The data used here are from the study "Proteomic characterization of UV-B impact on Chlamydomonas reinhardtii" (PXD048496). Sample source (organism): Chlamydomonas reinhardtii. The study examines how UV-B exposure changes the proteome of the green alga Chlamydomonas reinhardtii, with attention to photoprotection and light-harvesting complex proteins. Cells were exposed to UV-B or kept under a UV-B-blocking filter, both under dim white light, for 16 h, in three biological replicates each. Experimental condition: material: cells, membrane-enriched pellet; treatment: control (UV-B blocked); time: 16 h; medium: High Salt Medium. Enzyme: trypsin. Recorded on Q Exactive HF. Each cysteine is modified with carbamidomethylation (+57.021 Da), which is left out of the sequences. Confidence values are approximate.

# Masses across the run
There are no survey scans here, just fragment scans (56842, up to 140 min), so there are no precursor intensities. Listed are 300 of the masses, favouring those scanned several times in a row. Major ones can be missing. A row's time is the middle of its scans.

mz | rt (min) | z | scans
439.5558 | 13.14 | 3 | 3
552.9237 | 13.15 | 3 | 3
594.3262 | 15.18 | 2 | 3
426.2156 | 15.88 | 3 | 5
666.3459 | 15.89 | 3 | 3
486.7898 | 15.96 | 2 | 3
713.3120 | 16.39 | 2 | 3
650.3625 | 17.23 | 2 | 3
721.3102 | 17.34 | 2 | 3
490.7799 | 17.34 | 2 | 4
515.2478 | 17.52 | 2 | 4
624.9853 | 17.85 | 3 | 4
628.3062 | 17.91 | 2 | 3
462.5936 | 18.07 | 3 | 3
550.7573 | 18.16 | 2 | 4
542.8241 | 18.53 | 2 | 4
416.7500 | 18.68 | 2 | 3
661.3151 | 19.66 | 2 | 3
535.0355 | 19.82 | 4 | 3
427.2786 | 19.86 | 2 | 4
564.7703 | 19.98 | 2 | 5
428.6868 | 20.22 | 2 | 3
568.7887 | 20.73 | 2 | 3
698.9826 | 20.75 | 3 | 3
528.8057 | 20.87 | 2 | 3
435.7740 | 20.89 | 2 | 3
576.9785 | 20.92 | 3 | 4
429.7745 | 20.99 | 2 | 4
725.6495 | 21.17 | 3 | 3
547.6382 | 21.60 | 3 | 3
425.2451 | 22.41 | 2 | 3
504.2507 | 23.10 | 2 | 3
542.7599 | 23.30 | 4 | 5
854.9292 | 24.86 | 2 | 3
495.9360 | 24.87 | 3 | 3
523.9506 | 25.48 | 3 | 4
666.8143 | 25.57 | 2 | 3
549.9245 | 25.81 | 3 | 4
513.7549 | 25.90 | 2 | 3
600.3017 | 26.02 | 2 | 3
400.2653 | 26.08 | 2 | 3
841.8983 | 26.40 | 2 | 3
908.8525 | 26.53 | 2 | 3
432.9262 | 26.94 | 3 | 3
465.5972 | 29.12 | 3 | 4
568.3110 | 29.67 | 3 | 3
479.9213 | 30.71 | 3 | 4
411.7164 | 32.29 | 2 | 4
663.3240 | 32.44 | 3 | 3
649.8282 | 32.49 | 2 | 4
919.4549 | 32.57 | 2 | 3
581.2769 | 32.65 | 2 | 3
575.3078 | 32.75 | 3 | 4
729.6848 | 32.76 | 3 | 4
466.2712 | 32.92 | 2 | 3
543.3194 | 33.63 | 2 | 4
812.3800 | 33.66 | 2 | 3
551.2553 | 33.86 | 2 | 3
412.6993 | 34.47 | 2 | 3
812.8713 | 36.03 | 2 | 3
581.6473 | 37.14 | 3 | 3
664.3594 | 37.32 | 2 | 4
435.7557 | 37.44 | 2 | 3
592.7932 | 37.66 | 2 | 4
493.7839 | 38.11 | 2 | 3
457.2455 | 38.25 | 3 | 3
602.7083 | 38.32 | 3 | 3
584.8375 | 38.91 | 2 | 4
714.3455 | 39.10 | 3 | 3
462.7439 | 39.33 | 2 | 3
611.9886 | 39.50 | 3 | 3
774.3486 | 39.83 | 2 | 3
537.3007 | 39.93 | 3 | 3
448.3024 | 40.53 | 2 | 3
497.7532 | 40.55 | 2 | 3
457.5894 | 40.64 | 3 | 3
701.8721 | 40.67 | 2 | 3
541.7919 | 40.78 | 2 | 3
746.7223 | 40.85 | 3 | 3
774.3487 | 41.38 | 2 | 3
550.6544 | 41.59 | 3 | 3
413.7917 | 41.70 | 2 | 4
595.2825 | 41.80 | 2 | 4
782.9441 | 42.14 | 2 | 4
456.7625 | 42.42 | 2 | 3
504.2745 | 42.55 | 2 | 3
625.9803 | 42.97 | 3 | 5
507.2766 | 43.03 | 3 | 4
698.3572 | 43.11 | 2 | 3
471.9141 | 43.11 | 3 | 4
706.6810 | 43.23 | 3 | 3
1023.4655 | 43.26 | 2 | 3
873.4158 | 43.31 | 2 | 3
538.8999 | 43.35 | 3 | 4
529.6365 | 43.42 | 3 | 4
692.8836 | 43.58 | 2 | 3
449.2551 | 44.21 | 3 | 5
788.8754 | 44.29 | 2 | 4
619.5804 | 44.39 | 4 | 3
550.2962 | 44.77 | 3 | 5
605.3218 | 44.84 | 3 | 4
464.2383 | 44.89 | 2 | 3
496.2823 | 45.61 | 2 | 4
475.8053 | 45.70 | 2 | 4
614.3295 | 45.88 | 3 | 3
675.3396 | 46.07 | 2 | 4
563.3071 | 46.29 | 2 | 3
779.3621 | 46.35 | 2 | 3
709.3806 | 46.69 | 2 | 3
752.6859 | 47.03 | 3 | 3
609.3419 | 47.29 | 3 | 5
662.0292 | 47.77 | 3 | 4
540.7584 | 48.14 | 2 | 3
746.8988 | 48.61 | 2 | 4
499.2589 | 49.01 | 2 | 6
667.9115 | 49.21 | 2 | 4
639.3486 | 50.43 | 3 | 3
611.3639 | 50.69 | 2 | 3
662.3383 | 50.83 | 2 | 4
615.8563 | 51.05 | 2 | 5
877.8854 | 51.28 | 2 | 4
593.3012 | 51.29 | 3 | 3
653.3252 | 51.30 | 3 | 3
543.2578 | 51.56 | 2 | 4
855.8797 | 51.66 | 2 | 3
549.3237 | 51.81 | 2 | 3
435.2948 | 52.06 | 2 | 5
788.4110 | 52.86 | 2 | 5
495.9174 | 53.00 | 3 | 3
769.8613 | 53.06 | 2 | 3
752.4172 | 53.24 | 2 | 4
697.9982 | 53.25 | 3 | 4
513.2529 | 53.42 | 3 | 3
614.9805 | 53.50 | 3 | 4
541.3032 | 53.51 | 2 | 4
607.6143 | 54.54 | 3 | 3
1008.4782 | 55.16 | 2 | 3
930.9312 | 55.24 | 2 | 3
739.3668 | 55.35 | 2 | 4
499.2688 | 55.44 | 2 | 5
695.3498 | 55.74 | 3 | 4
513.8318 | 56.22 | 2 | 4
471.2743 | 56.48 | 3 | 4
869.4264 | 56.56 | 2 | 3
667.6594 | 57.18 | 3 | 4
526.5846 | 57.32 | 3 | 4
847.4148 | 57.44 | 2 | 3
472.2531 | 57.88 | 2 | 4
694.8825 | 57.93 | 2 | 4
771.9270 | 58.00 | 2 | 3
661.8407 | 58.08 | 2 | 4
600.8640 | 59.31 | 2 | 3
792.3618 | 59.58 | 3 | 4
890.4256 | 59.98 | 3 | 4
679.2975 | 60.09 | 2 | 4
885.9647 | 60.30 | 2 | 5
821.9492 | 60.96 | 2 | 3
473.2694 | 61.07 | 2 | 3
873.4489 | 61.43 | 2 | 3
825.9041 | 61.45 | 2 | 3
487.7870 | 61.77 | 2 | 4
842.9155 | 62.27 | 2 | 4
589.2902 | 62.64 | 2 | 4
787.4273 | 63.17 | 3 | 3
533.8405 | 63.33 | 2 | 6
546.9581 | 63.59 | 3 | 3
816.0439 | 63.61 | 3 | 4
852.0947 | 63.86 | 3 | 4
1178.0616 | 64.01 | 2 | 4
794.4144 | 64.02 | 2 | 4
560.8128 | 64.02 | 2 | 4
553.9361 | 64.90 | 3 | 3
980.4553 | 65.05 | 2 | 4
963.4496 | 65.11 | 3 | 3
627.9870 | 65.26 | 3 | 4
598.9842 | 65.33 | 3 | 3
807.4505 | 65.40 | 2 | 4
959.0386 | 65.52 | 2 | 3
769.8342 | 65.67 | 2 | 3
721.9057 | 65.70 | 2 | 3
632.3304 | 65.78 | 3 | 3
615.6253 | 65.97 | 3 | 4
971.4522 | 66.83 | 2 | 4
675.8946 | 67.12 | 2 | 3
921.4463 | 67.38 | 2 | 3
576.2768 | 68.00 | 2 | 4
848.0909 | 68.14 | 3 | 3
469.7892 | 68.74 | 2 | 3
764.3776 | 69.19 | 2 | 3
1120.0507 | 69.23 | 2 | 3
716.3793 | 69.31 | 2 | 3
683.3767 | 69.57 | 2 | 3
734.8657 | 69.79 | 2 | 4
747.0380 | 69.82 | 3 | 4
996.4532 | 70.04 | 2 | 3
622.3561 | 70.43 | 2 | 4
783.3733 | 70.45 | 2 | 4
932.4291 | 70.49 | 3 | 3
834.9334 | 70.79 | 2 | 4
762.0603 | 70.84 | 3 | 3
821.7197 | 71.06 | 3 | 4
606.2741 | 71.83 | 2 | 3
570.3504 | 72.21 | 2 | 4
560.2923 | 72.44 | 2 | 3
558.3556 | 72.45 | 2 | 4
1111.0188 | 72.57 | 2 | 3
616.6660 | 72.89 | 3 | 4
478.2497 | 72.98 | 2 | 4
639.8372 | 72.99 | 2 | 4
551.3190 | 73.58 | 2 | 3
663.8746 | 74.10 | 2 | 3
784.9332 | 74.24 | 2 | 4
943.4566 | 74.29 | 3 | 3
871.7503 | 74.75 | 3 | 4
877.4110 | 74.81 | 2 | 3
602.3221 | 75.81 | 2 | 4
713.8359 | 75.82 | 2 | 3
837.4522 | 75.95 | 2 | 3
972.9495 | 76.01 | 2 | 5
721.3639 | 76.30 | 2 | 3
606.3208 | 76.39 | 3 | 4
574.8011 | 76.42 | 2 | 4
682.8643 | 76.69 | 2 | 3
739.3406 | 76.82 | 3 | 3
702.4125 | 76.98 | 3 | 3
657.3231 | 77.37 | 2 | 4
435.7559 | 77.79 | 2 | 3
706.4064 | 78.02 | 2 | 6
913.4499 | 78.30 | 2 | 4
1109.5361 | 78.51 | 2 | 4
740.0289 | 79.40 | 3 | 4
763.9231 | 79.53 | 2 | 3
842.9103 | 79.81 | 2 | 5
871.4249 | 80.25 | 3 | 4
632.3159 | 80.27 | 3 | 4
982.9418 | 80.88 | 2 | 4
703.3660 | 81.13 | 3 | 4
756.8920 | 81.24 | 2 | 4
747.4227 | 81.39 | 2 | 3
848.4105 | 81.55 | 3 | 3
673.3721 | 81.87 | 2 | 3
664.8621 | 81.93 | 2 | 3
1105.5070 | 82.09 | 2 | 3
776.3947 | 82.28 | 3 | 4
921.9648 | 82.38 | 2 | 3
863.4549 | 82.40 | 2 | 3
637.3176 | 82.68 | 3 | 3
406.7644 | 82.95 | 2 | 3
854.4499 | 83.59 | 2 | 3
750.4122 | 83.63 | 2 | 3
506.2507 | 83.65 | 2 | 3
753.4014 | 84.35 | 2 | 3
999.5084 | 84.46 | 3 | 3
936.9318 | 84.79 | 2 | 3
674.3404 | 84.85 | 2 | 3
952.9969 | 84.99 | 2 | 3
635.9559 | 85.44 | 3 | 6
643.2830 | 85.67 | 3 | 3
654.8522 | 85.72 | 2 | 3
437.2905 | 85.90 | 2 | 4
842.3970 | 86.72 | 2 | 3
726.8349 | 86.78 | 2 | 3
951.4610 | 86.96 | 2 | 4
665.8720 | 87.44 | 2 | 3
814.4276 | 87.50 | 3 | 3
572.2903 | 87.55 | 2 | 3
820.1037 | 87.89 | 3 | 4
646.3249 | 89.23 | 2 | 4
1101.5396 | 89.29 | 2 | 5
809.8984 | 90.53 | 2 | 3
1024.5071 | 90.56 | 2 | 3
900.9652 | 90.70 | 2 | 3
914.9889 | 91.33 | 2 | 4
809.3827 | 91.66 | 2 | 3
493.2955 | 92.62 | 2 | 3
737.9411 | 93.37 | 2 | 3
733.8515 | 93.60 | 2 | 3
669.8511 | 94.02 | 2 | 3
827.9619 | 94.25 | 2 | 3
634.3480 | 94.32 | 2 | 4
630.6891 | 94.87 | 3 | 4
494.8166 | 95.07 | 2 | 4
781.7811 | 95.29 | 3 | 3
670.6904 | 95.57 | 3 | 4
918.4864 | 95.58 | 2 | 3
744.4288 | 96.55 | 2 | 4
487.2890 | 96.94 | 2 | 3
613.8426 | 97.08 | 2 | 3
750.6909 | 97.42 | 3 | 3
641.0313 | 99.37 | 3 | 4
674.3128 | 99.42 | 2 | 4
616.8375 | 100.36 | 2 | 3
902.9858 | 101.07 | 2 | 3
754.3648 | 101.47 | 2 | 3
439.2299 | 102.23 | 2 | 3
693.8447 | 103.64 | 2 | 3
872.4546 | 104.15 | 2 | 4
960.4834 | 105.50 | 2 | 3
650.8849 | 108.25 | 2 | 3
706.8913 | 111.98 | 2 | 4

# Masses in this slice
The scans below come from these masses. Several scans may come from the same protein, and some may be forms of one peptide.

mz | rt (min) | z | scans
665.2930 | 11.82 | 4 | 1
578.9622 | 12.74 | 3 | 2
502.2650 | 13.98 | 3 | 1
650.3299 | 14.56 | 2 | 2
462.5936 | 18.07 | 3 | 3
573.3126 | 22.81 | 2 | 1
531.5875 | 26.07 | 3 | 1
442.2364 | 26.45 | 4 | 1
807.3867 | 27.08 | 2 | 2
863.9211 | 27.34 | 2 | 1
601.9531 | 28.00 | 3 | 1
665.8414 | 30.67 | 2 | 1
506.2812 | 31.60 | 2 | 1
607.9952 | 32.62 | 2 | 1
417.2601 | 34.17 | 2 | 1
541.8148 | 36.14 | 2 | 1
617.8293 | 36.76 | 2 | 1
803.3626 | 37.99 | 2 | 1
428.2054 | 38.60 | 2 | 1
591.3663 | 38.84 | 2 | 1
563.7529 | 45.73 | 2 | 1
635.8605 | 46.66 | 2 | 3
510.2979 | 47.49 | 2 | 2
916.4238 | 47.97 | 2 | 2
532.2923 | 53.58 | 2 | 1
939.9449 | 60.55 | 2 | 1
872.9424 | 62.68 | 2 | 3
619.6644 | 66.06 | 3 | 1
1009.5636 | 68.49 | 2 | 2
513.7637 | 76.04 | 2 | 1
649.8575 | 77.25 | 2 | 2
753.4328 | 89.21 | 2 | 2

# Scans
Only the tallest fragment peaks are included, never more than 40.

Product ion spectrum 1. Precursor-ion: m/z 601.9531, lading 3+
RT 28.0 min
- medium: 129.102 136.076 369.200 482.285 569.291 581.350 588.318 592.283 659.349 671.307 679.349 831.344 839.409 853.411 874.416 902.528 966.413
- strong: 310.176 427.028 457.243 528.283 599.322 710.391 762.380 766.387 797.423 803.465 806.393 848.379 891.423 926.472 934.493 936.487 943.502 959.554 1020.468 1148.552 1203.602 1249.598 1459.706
Assigned peaks:
  310.176 y2
  457.243 y3
  528.283 y4
  599.322 y5
  762.380 y6
  891.423 y7
  1020.468 y8
  1148.552 y9
  1249.598 y10
  129.102 y1-H2O
  1459.706 y12-H2O
  136.076 Y immonium
Putative peptide: NPDEVTKEEYAAFYK - firm, 99%
Source protein: Histidine kinase/HSP90-like ATPase domain-containing protein (CHLRE_09g386750v5, A8J1U1)

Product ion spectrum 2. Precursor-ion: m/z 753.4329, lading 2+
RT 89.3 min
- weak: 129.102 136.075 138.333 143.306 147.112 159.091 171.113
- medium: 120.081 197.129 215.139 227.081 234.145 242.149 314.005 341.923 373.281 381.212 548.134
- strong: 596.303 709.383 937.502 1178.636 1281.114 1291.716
Assigned peaks:
  147.112 y1
  381.212 y3
  596.303 y5
  709.383 y6
  937.502 y8
  1178.636 y11
  1291.716 y12
  215.139 b2
  129.102 y1-H2O
  197.129 b2-H2O
  171.113 int IG
  242.149 int IGA
  136.075 Y immonium
Putative peptide: LTIGALDLISQYAK - firm, 99%
Source protein: 60S ribosome subunit biogenesis protein NIP7 homolog (CHLRE_12g528900v5, A8J593)

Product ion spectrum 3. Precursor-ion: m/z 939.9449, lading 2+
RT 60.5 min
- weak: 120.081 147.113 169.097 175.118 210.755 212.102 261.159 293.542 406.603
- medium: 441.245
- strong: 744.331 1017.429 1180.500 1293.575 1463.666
Assigned peaks:
  175.118 y1
  744.331 y6
  1017.429 y9
  1180.500 y10
  1293.575 y11
  1463.666 y13
  212.102 b3-H2O
  120.081 F immonium
Putative peptide: GATSVAVLYASDYGFSDR - good, 90%
Source protein: Flavodoxin-like domain-containing protein (CHLRE_16g691800v5, A0A2K3CSH6)

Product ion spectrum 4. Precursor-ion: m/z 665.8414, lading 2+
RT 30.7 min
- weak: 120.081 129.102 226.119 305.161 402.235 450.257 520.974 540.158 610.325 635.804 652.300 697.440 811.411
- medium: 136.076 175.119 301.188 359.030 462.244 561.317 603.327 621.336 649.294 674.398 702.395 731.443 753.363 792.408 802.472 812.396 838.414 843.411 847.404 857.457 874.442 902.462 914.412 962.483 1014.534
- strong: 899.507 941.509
Assigned peaks:
  175.119 y1
  462.244 y3
  561.317 y4
  674.398 y5
  899.507 y7
  450.257 y7^2
  1014.534 y8
  226.119 int PQ
Putative peptide: GASTDPQLVWTR - firm, 99%
Source protein: PH domain-containing protein (CHLRE_16g653700v5, A0A2K3CT15)

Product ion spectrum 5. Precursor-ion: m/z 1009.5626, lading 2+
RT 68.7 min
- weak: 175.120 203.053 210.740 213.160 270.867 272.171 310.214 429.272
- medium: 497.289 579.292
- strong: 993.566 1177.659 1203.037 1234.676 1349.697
Assigned peaks:
  175.120 y1
  272.171 y2
  993.566 y9
  497.289 y9^2
  1177.659 y11
  1234.676 y12
  1349.697 y13
  213.160 b2
Putative peptide: VLLTLEDGPSPPEVVTVPR - good, 90%
Source protein: glutamate--tRNA ligase (CHLRE_11g467547v5, A8JF35)

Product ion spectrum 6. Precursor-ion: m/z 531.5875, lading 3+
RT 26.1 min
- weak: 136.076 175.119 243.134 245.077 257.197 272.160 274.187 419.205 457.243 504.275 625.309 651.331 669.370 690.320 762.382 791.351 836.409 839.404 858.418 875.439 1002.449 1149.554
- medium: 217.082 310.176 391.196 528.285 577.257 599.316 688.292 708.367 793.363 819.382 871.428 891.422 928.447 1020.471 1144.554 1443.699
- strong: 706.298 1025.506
Relative to scan 1, this peptide measures about 211.10 Da lighter. Shared peaks include that scan's y2, y3, y4, y5, y6, y7 and y8.
Assigned peaks:
  310.176 y2
  457.243 y3
  528.285 y4
  599.316 y5
  762.382 y6
  891.422 y7
  1020.471 y8
  625.309 y10^2
  245.077 b2
  1002.449 y8-H2O
  217.082 a2
  136.076 Y immonium
Putative peptide: DEVTKEEYAAFYK - firm, 99%
Source protein: Histidine kinase/HSP90-like ATPase domain-containing protein (CHLRE_09g386750v5, A8J1U1)

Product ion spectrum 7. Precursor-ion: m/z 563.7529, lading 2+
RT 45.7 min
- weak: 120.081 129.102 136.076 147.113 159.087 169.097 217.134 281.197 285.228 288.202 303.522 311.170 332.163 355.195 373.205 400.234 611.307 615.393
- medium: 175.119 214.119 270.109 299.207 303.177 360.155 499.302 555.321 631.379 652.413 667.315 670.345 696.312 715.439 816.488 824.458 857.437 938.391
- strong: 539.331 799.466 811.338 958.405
Assigned peaks:
  175.119 y1
  303.177 y2
  696.312 y5
  811.338 y6
  958.405 y7
  169.097 b2
  360.155 int PFD
  120.081 F immonium
Putative peptide: APFDMFDQR - firm, 99%
Source protein: Histidine kinase/HSP90-like ATPase domain-containing protein (CHLRE_09g386750v5, A8J1U1)

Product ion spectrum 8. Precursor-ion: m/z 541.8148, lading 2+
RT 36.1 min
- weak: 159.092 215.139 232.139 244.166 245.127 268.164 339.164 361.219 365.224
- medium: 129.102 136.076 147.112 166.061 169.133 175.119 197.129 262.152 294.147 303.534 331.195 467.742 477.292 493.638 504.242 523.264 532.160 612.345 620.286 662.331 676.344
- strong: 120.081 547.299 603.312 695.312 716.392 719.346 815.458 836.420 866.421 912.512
Assigned peaks:
  175.119 y1
  504.242 y4
  603.312 y5
  716.392 y6
  815.458 y7
  912.512 y8
  268.164 b3
Putative peptide: GIPVLVEAER - firm, 99%
Source protein: Carbohydrate kinase PfkB domain-containing protein (CHLRE_01g045640v5, A0A2K3E7Q3)

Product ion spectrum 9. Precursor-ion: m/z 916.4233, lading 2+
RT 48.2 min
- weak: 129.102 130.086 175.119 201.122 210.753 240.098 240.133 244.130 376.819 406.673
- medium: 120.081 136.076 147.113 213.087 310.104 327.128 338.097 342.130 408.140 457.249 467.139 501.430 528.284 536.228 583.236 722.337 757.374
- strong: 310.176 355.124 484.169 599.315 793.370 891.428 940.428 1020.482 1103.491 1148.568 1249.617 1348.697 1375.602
Compared with scan 1, this peptide measures about 27.99 Da heavier. The peaks in common include that scan's y2, y3, y4, y5, y7, y8, y9 and y10.
Assigned peaks:
  147.113 y1
  310.176 y2
  457.249 y3
  528.284 y4
  599.315 y5
  891.428 y7
  1020.482 y8
  1148.568 y9
  1249.617 y10
  1348.697 y11
  240.098 b2
  355.124 b3
  484.169 b4
  583.236 b5
  1375.602 b12
  129.102 y1-H2O
  130.086 y1-NH3
  338.097 b3-NH3
  467.139 b4-NH3
  327.128 a3
  201.122 int VT
  213.087 int PD
  342.130 int PDE
  120.081 F immonium
  136.076 Y immonium
Putative peptide: (+27.99)-NPDEVTKEEYAAFYK - good, 85%
Source protein: Histidine kinase/HSP90-like ATPase domain-containing protein (CHLRE_09g386750v5, A8J1U1)

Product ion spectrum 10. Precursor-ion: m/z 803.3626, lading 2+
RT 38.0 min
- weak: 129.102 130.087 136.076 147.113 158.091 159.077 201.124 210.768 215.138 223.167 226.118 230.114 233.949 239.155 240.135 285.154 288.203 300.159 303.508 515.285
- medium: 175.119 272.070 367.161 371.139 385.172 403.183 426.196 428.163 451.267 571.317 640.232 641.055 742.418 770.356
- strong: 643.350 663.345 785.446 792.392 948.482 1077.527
Assigned peaks:
  175.119 y1
  288.203 y2
  451.267 y3
  663.345 y5
  792.392 y6
  948.482 y8
  1077.527 y9
  272.070 b2
  371.139 b3
  428.163 b4
  158.091 y1-NH3
  640.232 b6-H2O
  159.077 int GT
  136.076 Y immonium
Putative peptide: (-17.03)-QCVGTEGVEPDYIR - firm, 99%
Source protein: Uncharacterized protein (CHLRE_12g494100v5, A0A2K3D1T9)

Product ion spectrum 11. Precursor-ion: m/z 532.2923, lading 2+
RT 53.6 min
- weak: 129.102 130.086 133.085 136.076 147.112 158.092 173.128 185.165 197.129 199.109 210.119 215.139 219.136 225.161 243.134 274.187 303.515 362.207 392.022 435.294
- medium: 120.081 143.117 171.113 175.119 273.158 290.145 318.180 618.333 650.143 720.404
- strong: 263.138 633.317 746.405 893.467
Assigned peaks:
  175.119 y1
  290.145 y2
  633.317 y5
  746.405 y6
  893.467 y7
  171.113 b2
  318.180 b3
  158.092 y1-NH3
  143.117 a2
  197.129 int IT-H2O
  215.139 int IT
  243.134 int LE
  362.207 int FIT
  120.081 F immonium
Putative peptide: GLFITLEDR - firm, 99%
Source protein: Uncharacterized protein (CHLRE_06g251400v5, A8HYN3)

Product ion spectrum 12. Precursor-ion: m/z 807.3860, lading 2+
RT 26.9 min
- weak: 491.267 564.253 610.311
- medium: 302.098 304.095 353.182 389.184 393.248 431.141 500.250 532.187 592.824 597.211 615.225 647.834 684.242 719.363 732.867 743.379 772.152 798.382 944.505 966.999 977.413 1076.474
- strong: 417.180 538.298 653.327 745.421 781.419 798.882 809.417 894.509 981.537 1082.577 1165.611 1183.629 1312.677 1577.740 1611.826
Assigned peaks:
  538.298 y4
  653.327 y5
  781.419 y6
  894.509 y7
  981.537 y8
  491.267 y8^2
  1082.577 y9
  1183.629 y10
  1312.677 y11
  302.098 b3
  431.141 b4
  532.187 b5
  1076.474 b10
  1165.611 y10-H2O
  647.834 y11-H2O^2
  615.225 b6-H2O
  798.382 precursor-H2O^2
  798.882 precursor-NH3^2
Putative peptide: (+27.99)-SGEETTSLKDYVTR - fair, 80%
Source protein: Histidine kinase/HSP90-like ATPase domain-containing protein (CHLRE_09g386750v5, A8J1U1), if the peptide is right

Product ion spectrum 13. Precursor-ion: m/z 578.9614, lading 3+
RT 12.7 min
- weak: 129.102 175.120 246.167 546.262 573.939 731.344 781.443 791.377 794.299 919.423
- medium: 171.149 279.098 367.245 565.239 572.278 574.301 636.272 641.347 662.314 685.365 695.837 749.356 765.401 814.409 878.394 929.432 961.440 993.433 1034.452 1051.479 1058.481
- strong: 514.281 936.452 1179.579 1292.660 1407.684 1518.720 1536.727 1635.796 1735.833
Assigned peaks:
  175.120 y1
  936.452 y7
  1051.479 y8
  1179.579 y9
  1292.660 y10
  1407.684 y11
  1536.727 y12
  1635.796 y13
  919.423 y7-NH3
  1034.452 y8-NH3
  695.837 y11-NH3^2
  1518.720 y12-H2O
  171.149 a2
Putative peptide: VVEDLKDESEPYRR - firm, 99%
Source protein: Uncharacterized protein (CHLRE_12g494100v5, A0A2K3D1T9)

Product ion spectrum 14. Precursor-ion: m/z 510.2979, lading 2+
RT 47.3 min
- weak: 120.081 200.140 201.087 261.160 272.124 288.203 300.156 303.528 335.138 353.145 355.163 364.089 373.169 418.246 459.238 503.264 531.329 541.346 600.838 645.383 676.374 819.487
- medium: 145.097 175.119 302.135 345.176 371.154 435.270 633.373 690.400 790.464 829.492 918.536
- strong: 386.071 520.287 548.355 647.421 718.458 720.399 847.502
Assigned peaks:
  175.119 y1
  288.203 y2
  435.270 y3
  548.355 y4
  647.421 y5
  718.458 y6
  847.502 y7
  918.536 y8
  302.135 b3
  373.169 b4
  418.246 y3-NH3
  531.329 y4-NH3
  829.492 y7-H2O
  355.163 b4-H2O
  145.097 a2
  345.176 a4
  201.087 int AE
  261.160 int LF
  272.124 int AEA
  300.156 int EAV
  120.081 F immonium
Putative peptide: TAEAVLFLR - firm, 99%
Source protein: Uncharacterized protein (CHLRE_17g734516v5, A8IW48)

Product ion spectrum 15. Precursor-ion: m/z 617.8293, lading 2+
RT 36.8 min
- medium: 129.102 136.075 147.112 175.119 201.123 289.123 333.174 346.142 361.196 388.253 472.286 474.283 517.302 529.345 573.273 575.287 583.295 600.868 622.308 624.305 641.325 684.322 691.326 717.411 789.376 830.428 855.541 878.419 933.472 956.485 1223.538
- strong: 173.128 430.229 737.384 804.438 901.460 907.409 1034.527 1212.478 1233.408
Assigned peaks:
  147.112 y1
  388.253 y4
  517.302 y5
  717.411 y7
  804.438 y8
  933.472 y9
  1034.527 y10
  201.123 b2
  129.102 y1-H2O
  173.128 a2
Putative peptide: SITESVTEALGK - firm, 99%
Source protein: Uncharacterized protein (CHLRE_17g734516v5, A8IW48)

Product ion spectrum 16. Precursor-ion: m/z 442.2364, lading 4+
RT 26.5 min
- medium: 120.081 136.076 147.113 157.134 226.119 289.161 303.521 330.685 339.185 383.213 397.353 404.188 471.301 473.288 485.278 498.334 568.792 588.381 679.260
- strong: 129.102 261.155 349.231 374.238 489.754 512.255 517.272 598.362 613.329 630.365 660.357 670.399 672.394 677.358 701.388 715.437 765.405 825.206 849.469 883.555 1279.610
Assigned peaks:
  147.113 y1
  261.155 y2
  374.238 y3
  485.278 b4
  849.469 b7
  489.754 b8^2
  1279.610 b10
  129.102 y1-H2O
Putative peptide: KVQEVQHEWDLLNK - firm, 99%
Source protein: Histidine kinase/HSP90-like ATPase domain-containing protein (CHLRE_09g386750v5, A8J1U1)

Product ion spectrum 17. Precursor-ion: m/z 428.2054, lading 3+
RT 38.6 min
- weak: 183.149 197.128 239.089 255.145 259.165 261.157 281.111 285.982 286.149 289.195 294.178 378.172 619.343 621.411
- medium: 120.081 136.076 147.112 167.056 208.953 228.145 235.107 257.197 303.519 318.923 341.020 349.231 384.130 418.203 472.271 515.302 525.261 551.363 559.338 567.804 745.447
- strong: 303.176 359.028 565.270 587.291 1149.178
Assigned peaks:
  303.176 y2
  418.203 y3
  565.270 y4
  228.145 b2
  587.291 b5
  286.149 y2-NH3
  120.081 F immonium
Putative peptide: RAPFDMFDQR - firm, 99%
Source protein: Histidine kinase/HSP90-like ATPase domain-containing protein (CHLRE_09g386750v5, A8J1U1)

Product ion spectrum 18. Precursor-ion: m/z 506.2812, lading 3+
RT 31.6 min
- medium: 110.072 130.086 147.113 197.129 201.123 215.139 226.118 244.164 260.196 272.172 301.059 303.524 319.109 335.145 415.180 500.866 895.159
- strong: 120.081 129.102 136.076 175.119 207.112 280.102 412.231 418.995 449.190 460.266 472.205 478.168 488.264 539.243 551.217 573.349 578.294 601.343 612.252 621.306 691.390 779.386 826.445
Assigned peaks:
  147.113 y1
  260.196 y2
  578.294 y5
  691.390 y6
  488.264 b4
  601.343 b5
  826.445 b7
  129.102 y1-H2O
  130.086 y1-NH3
  201.123 y4-NH3^2
  460.266 a4
  573.349 a5
  136.076 Y immonium
Putative peptide: ARPYLPQICGTIK - firm, 99%
Source protein: Uncharacterized protein (CHLRE_12g494100v5, A0A2K3D1T9)

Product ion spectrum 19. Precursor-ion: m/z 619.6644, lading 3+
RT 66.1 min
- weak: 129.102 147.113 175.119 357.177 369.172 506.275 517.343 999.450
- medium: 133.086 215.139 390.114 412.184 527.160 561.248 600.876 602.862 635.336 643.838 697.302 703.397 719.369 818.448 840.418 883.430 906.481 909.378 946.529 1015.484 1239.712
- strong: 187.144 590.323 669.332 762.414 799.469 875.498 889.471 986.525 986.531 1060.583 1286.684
Assigned peaks:
  147.113 y1
  517.343 y4
  762.414 y6
  875.498 y7
  946.529 y8
  1060.583 y9
  1286.684 y11
  643.838 y11^2
  215.139 b2
  129.102 y1-H2O
  635.336 y11-NH3^2
  187.144 a2
  357.177 int EIN
  412.184 int PENA
Putative peptide: TLEINPENAIMNELKK - firm, 99%
Source protein: Histidine kinase/HSP90-like ATPase domain-containing protein (CHLRE_09g386750v5, A8J1U1)

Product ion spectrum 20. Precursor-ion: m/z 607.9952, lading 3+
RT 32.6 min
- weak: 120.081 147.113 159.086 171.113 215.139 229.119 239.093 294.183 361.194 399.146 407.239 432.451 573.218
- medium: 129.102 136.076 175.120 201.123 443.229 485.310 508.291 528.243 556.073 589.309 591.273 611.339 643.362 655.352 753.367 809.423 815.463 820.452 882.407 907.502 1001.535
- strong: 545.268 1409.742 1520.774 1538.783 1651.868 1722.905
Assigned peaks:
  175.120 y1
  815.463 y7
  611.339 y10^2
  1409.742 y12
  1538.783 y13
  1651.868 y14
  1722.905 y15
  171.113 b2
  1520.774 y13-H2O
  201.123 int SL
  215.139 int IT
  136.076 Y immonium
Putative peptide: VALETSSYRPITSLER - good, 90%
Source protein: AB hydrolase-1 domain-containing protein (CHLRE_12g524600v5, A0A2K3D4B7)

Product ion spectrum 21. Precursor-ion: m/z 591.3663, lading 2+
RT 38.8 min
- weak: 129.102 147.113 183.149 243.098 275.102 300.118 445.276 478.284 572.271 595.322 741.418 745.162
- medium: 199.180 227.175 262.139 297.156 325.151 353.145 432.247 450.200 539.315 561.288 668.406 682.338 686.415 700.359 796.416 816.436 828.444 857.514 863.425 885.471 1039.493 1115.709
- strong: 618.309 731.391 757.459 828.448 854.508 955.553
Assigned peaks:
  147.113 y1
  445.276 y4
  686.415 y6
  757.459 y7
  854.508 y8
  955.553 y9
  478.284 y9^2
  227.175 b2
  129.102 y1-H2O
  199.180 a2
  297.156 int PAQ
  595.322 int PAQLQG
Putative peptide: ILTPAQLQGLK - firm, 99%
Source protein: Uncharacterized protein (CHLRE_17g734516v5, A8IW48)

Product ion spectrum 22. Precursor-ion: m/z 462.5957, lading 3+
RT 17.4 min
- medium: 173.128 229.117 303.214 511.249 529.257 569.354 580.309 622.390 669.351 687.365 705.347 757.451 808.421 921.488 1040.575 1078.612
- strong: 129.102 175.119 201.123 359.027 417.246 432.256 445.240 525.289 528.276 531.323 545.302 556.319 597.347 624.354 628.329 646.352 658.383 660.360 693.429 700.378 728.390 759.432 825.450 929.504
Assigned peaks:
  175.119 y1
  417.246 y3
  545.302 y4
  658.383 y5
  757.451 y6
  929.504 y8
  201.123 b2
  728.390 b7
  528.276 y4-NH3
  1040.575 y9-NH3
  173.128 a2
Putative peptide: SLQKGDVIQLER - firm, 99%
Source protein: glutamate--tRNA ligase (CHLRE_11g467547v5, A8JF35)

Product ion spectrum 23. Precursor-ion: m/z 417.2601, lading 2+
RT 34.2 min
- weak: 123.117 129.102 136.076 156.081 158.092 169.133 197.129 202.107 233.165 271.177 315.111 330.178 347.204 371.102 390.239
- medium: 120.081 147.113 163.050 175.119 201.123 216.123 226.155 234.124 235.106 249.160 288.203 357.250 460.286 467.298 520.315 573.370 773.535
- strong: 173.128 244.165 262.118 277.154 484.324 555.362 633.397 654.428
Assigned peaks:
  147.113 y1
  244.165 y2
  357.250 y3
  520.315 y4
  633.397 y5
  201.123 b2
  129.102 y1-H2O
  226.155 y2-H2O
  173.128 a2
  390.239 int ILY
  136.076 Y immonium
Putative peptide: SILYLPK - firm, 99%
Source protein: Histidine kinase/HSP90-like ATPase domain-containing protein (CHLRE_09g386750v5, A8J1U1)

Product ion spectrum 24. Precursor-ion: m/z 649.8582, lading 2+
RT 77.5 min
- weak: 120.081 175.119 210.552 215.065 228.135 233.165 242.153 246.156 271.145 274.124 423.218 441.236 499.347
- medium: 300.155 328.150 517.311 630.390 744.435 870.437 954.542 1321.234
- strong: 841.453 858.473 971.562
Assigned peaks:
  175.119 y1
  246.156 y2
  517.311 y5
  630.390 y6
  744.435 y7
  858.473 y8
  971.562 y9
  215.065 b2
  328.150 b3
  441.236 b4
  841.453 y8-NH3
  954.542 y9-NH3
  423.218 b4-H2O
  300.155 a3
  228.135 int IN
Putative peptide: (+27.99)-ADLINNLGTIAR - good, 85%
Source protein: Histidine kinase/HSP90-like ATPase domain-containing protein (CHLRE_09g386750v5, A8J1U1)

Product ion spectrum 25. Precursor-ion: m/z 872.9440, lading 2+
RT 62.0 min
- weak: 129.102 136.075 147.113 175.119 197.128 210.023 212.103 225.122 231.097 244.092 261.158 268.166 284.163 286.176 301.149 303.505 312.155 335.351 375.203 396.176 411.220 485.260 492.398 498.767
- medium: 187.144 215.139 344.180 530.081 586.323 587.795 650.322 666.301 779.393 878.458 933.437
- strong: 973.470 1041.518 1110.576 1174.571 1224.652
Relative to scan 19, the neutral mass is about 112.10 Da lighter. The peaks in common include that scan's b2 and y1. Moved by the same mass, divided by the ion's charge: scan 19's y6 to 650.322 (y5 here), y11 to 1174.571 (y10 here), y11^2 to 587.795 (y10^2 here).
Assigned peaks:
  147.113 y1
  650.322 y5
  1174.571 y10
  587.795 y10^2
  215.139 b2
  344.180 b3
  129.102 y1-H2O
  586.323 y5-CH4SO
  1110.576 y10-CH4SO
  197.128 b2-H2O
  779.393 b7-H2O
  187.144 a2
Putative peptide: TLEINPENAIM(+15.99)NELK - good, 90%
Source protein: Histidine kinase/HSP90-like ATPase domain-containing protein (CHLRE_09g386750v5, A8J1U1)

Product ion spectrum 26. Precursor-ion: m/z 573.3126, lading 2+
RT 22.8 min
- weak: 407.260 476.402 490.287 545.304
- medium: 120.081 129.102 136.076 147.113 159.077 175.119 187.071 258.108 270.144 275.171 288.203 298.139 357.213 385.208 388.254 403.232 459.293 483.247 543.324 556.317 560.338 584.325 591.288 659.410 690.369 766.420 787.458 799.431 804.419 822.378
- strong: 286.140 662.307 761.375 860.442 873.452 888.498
Assigned peaks:
  147.113 y1
  275.171 y3
  388.254 y4
  459.293 y5
  560.338 y6
  659.410 y7
  787.458 y9
  187.071 b2
  258.108 b3
  129.102 y1-H2O
  357.213 y8-NH3^2
  159.077 a2
Putative peptide: DAATGAVTALAGK - firm, 99%
Source protein: glutamate--tRNA ligase (CHLRE_11g467547v5, A8JF35)

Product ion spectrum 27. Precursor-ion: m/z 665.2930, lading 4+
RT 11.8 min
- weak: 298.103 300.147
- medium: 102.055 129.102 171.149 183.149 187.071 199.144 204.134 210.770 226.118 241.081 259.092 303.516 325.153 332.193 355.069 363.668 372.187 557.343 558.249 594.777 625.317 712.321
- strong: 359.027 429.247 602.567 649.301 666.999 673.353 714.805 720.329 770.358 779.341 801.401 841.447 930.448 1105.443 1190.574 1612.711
Assigned peaks:
  204.134 y2
  332.193 y3
  429.247 y4
  557.343 y5
  801.401 y7
  930.448 y8
  594.777 y10^2
  187.071 b2
  129.102 y1-H2O
  714.805 y12-H2O^2
  779.341 y13-H2O^2
  298.103 b3-H2O
  102.055 a1
  372.187 int GKDA
Putative peptide: EGEPIGKDAGEEEEEEEDEKPQGK - good, 90%
Source protein: SET domain-containing protein (CHLRE_09g393728v5, A0A2K3DEE8)

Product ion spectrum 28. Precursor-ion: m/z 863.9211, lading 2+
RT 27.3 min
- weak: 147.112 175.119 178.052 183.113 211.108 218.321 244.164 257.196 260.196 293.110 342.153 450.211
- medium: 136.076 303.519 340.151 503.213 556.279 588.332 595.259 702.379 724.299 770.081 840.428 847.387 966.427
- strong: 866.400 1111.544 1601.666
Assigned peaks:
  147.112 y1
  260.196 y2
  588.332 y5
  702.379 y6
  1111.544 y10
  556.279 y10^2
  211.108 b2
  340.151 b3
  503.213 b4
  183.113 a2
  293.110 int EY
  136.076 Y immonium
Putative peptide: (-17.03)-QVEYISANHNAEQLK - firm, 99%
Source protein: PH domain-containing protein (CHLRE_16g653700v5, A0A2K3CT15)

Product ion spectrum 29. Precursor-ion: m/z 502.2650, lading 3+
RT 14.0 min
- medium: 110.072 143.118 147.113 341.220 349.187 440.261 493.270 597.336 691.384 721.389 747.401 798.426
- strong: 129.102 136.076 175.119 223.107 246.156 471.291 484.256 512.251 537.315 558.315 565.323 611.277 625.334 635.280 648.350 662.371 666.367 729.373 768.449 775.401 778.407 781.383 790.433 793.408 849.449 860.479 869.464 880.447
Assigned peaks:
  147.113 y1
  440.261 y4
  537.315 y5
  781.383 y7
  880.447 y8
  349.187 b3
  512.251 b4
  625.334 b5
  129.102 y1-H2O
  648.350 y6-H2O
  484.256 a4
  597.336 a5
  110.072 H immonium
  136.076 Y immonium
Putative peptide: KGYYIVDEPHGVK - firm, 99%
Source protein: glutamate--tRNA ligase (CHLRE_11g467547v5, A8JF35)

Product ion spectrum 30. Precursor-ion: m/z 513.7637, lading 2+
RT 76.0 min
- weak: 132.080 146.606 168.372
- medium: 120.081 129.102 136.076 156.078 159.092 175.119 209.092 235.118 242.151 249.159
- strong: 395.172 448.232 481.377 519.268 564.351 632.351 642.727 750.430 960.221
Assigned peaks:
  175.119 y1
  448.232 y3
  519.268 y4
  632.351 y5
  209.092 b2
  395.172 b3
  159.092 W immonium
Putative peptide: (-17.03)-QPWLACLR - firm, 99%
Source protein: PH domain-containing protein (CHLRE_16g653700v5, A0A2K3CT15)

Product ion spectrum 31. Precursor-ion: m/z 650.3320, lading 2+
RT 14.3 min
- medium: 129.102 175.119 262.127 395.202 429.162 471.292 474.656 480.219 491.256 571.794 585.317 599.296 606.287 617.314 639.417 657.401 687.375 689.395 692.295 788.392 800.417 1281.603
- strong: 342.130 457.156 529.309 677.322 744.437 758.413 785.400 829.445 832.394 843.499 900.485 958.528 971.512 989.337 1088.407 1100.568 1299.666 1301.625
Assigned peaks:
  175.119 y1
  687.375 y7
  758.413 y8
  829.445 y9
  900.485 y10
  971.512 y11
  1100.568 y12
  1299.666 precursor
Putative peptide: AQEAAAAAAVAAER - good, 90%
Source protein: Carbohydrate kinase PfkB domain-containing protein (CHLRE_01g045640v5, A0A2K3E7Q3)

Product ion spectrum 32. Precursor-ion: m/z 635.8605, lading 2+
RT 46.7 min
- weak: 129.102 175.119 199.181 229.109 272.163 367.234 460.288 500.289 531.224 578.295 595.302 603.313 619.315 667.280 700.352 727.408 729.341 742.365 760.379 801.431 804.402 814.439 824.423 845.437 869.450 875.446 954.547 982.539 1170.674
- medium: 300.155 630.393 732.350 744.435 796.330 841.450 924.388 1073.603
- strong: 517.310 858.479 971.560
Compared with scan 24, this peptide measures about 28.00 Da lighter. Shared peaks include scan 24's y1, y5, y6, y7, y8 and y9. Moved by the same mass: scan 24's b3 to 300.155.
Assigned peaks:
  175.119 y1
  460.288 y4
  517.310 y5
  630.393 y6
  744.435 y7
  858.479 y8
  971.560 y9
  300.155 b3
  727.408 y7-NH3
  841.450 y8-NH3
  272.163 a3
Putative peptide: ADLINNLGTIAR - firm, 99%
Source protein: Histidine kinase/HSP90-like ATPase domain-containing protein (CHLRE_09g386750v5, A8J1U1)

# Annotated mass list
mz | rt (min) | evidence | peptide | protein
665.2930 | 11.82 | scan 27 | EGEPIGKDAGEEEEEEEDEKPQGK | SET domain-containing protein (A0A2K3DEE8)
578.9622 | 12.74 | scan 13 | VVEDLKDESEPYRR | Uncharacterized protein (A0A2K3D1T9)
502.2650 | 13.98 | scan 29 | KGYYIVDEPHGVK | glutamate--tRNA ligase (A8JF35)
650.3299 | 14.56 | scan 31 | AQEAAAAAAVAAER | Carbohydrate kinase PfkB domain-containing protein (A0A2K3E7Q3)
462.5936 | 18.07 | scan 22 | SLQKGDVIQLER | glutamate--tRNA ligase (A8JF35)
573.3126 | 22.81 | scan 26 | DAATGAVTALAGK | glutamate--tRNA ligase (A8JF35)
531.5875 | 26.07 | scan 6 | DEVTKEEYAAFYK | Histidine kinase/HSP90-like ATPase domain-containing protein (A8J1U1)
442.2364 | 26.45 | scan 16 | KVQEVQHEWDLLNK | Histidine kinase/HSP90-like ATPase domain-containing protein (A8J1U1)
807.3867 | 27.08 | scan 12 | (+27.99)-SGEETTSLKDYVTR (uncertain) | Histidine kinase/HSP90-like ATPase domain-containing protein (A8J1U1), if the peptide is right
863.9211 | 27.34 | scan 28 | (-17.03)-QVEYISANHNAEQLK | PH domain-containing protein (A0A2K3CT15)
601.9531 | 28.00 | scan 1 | NPDEVTKEEYAAFYK | Histidine kinase/HSP90-like ATPase domain-containing protein (A8J1U1)
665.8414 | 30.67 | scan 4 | GASTDPQLVWTR | PH domain-containing protein (A0A2K3CT15)
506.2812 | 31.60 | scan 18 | ARPYLPQICGTIK | Uncharacterized protein (A0A2K3D1T9)
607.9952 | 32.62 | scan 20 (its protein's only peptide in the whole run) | VALETSSYRPITSLER | AB hydrolase-1 domain-containing protein (A0A2K3D4B7) (rests on one peptide)
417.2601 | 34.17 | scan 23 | SILYLPK | Histidine kinase/HSP90-like ATPase domain-containing protein (A8J1U1)
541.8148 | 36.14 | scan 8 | GIPVLVEAER | Carbohydrate kinase PfkB domain-containing protein (A0A2K3E7Q3)
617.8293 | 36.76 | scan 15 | SITESVTEALGK | Uncharacterized protein (A8IW48)
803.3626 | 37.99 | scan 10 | (-17.03)-QCVGTEGVEPDYIR | Uncharacterized protein (A0A2K3D1T9)
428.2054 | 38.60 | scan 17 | RAPFDMFDQR | Histidine kinase/HSP90-like ATPase domain-containing protein (A8J1U1)
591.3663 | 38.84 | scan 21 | ILTPAQLQGLK | Uncharacterized protein (A8IW48)
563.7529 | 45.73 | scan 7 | APFDMFDQR | Histidine kinase/HSP90-like ATPase domain-containing protein (A8J1U1)
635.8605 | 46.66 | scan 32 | ADLINNLGTIAR | Histidine kinase/HSP90-like ATPase domain-containing protein (A8J1U1)
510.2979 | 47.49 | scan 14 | TAEAVLFLR | Uncharacterized protein (A8IW48)
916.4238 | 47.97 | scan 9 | (+27.99)-NPDEVTKEEYAAFYK | Histidine kinase/HSP90-like ATPase domain-containing protein (A8J1U1)
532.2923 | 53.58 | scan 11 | GLFITLEDR | Uncharacterized protein (A8HYN3)
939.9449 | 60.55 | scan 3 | GATSVAVLYASDYGFSDR | Flavodoxin-like domain-containing protein (A0A2K3CSH6)
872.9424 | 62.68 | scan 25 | TLEINPENAIM(+15.99)NELK | Histidine kinase/HSP90-like ATPase domain-containing protein (A8J1U1)
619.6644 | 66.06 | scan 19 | TLEINPENAIMNELKK | Histidine kinase/HSP90-like ATPase domain-containing protein (A8J1U1)
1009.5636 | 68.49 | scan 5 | VLLTLEDGPSPPEVVTVPR | glutamate--tRNA ligase (A8JF35)
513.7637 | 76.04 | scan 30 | (-17.03)-QPWLACLR | PH domain-containing protein (A0A2K3CT15)
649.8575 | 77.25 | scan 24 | (+27.99)-ADLINNLGTIAR | Histidine kinase/HSP90-like ATPase domain-containing protein (A8J1U1)
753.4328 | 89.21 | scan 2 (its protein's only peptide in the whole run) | LTIGALDLISQYAK | 60S ribosome subunit biogenesis protein NIP7 homolog (A8J593) (rests on one peptide)

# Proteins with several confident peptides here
- Scans 1, 6, 7, 9, 16, 17, 19, 23, 24, 25 and 32: 9 peptides of Histidine kinase/HSP90-like ATPase domain-containing protein (CHLRE_09g386750v5, A8J1U1). These scans cover residues 91-102, 252-265, 273-287, 312-328 and 606-621 of its 705 residues. Scan 12 may belong here too.
- Scans 4, 28 and 30: 3 peptides of PH domain-containing protein (CHLRE_16g653700v5, A0A2K3CT15). These scans cover residues 350-357, 723-737 and 1081-1092 of its 1218 residues.
- Scans 5, 22, 26 and 29: 4 peptides of glutamate--tRNA ligase (CHLRE_11g467547v5, A8JF35). These scans cover residues 558-576, 626-638 and 708-732 of its 763 residues.
- Scans 8 and 31: 2 peptides of Carbohydrate kinase PfkB domain-containing protein (CHLRE_01g045640v5, A0A2K3E7Q3). These scans cover residues 179-188 and 350-363 of its 484 residues.
- Scans 10, 13 and 18: 3 peptides of Uncharacterized protein (CHLRE_12g494100v5, A0A2K3D1T9). These scans cover residues 795-808, 854-867 and 927-939 of its 1321 residues.
- Scans 14, 15 and 21: 3 peptides of Uncharacterized protein (CHLRE_17g734516v5, A8IW48). These scans cover residues 113-121, 139-150 and 351-361 of its 402 residues.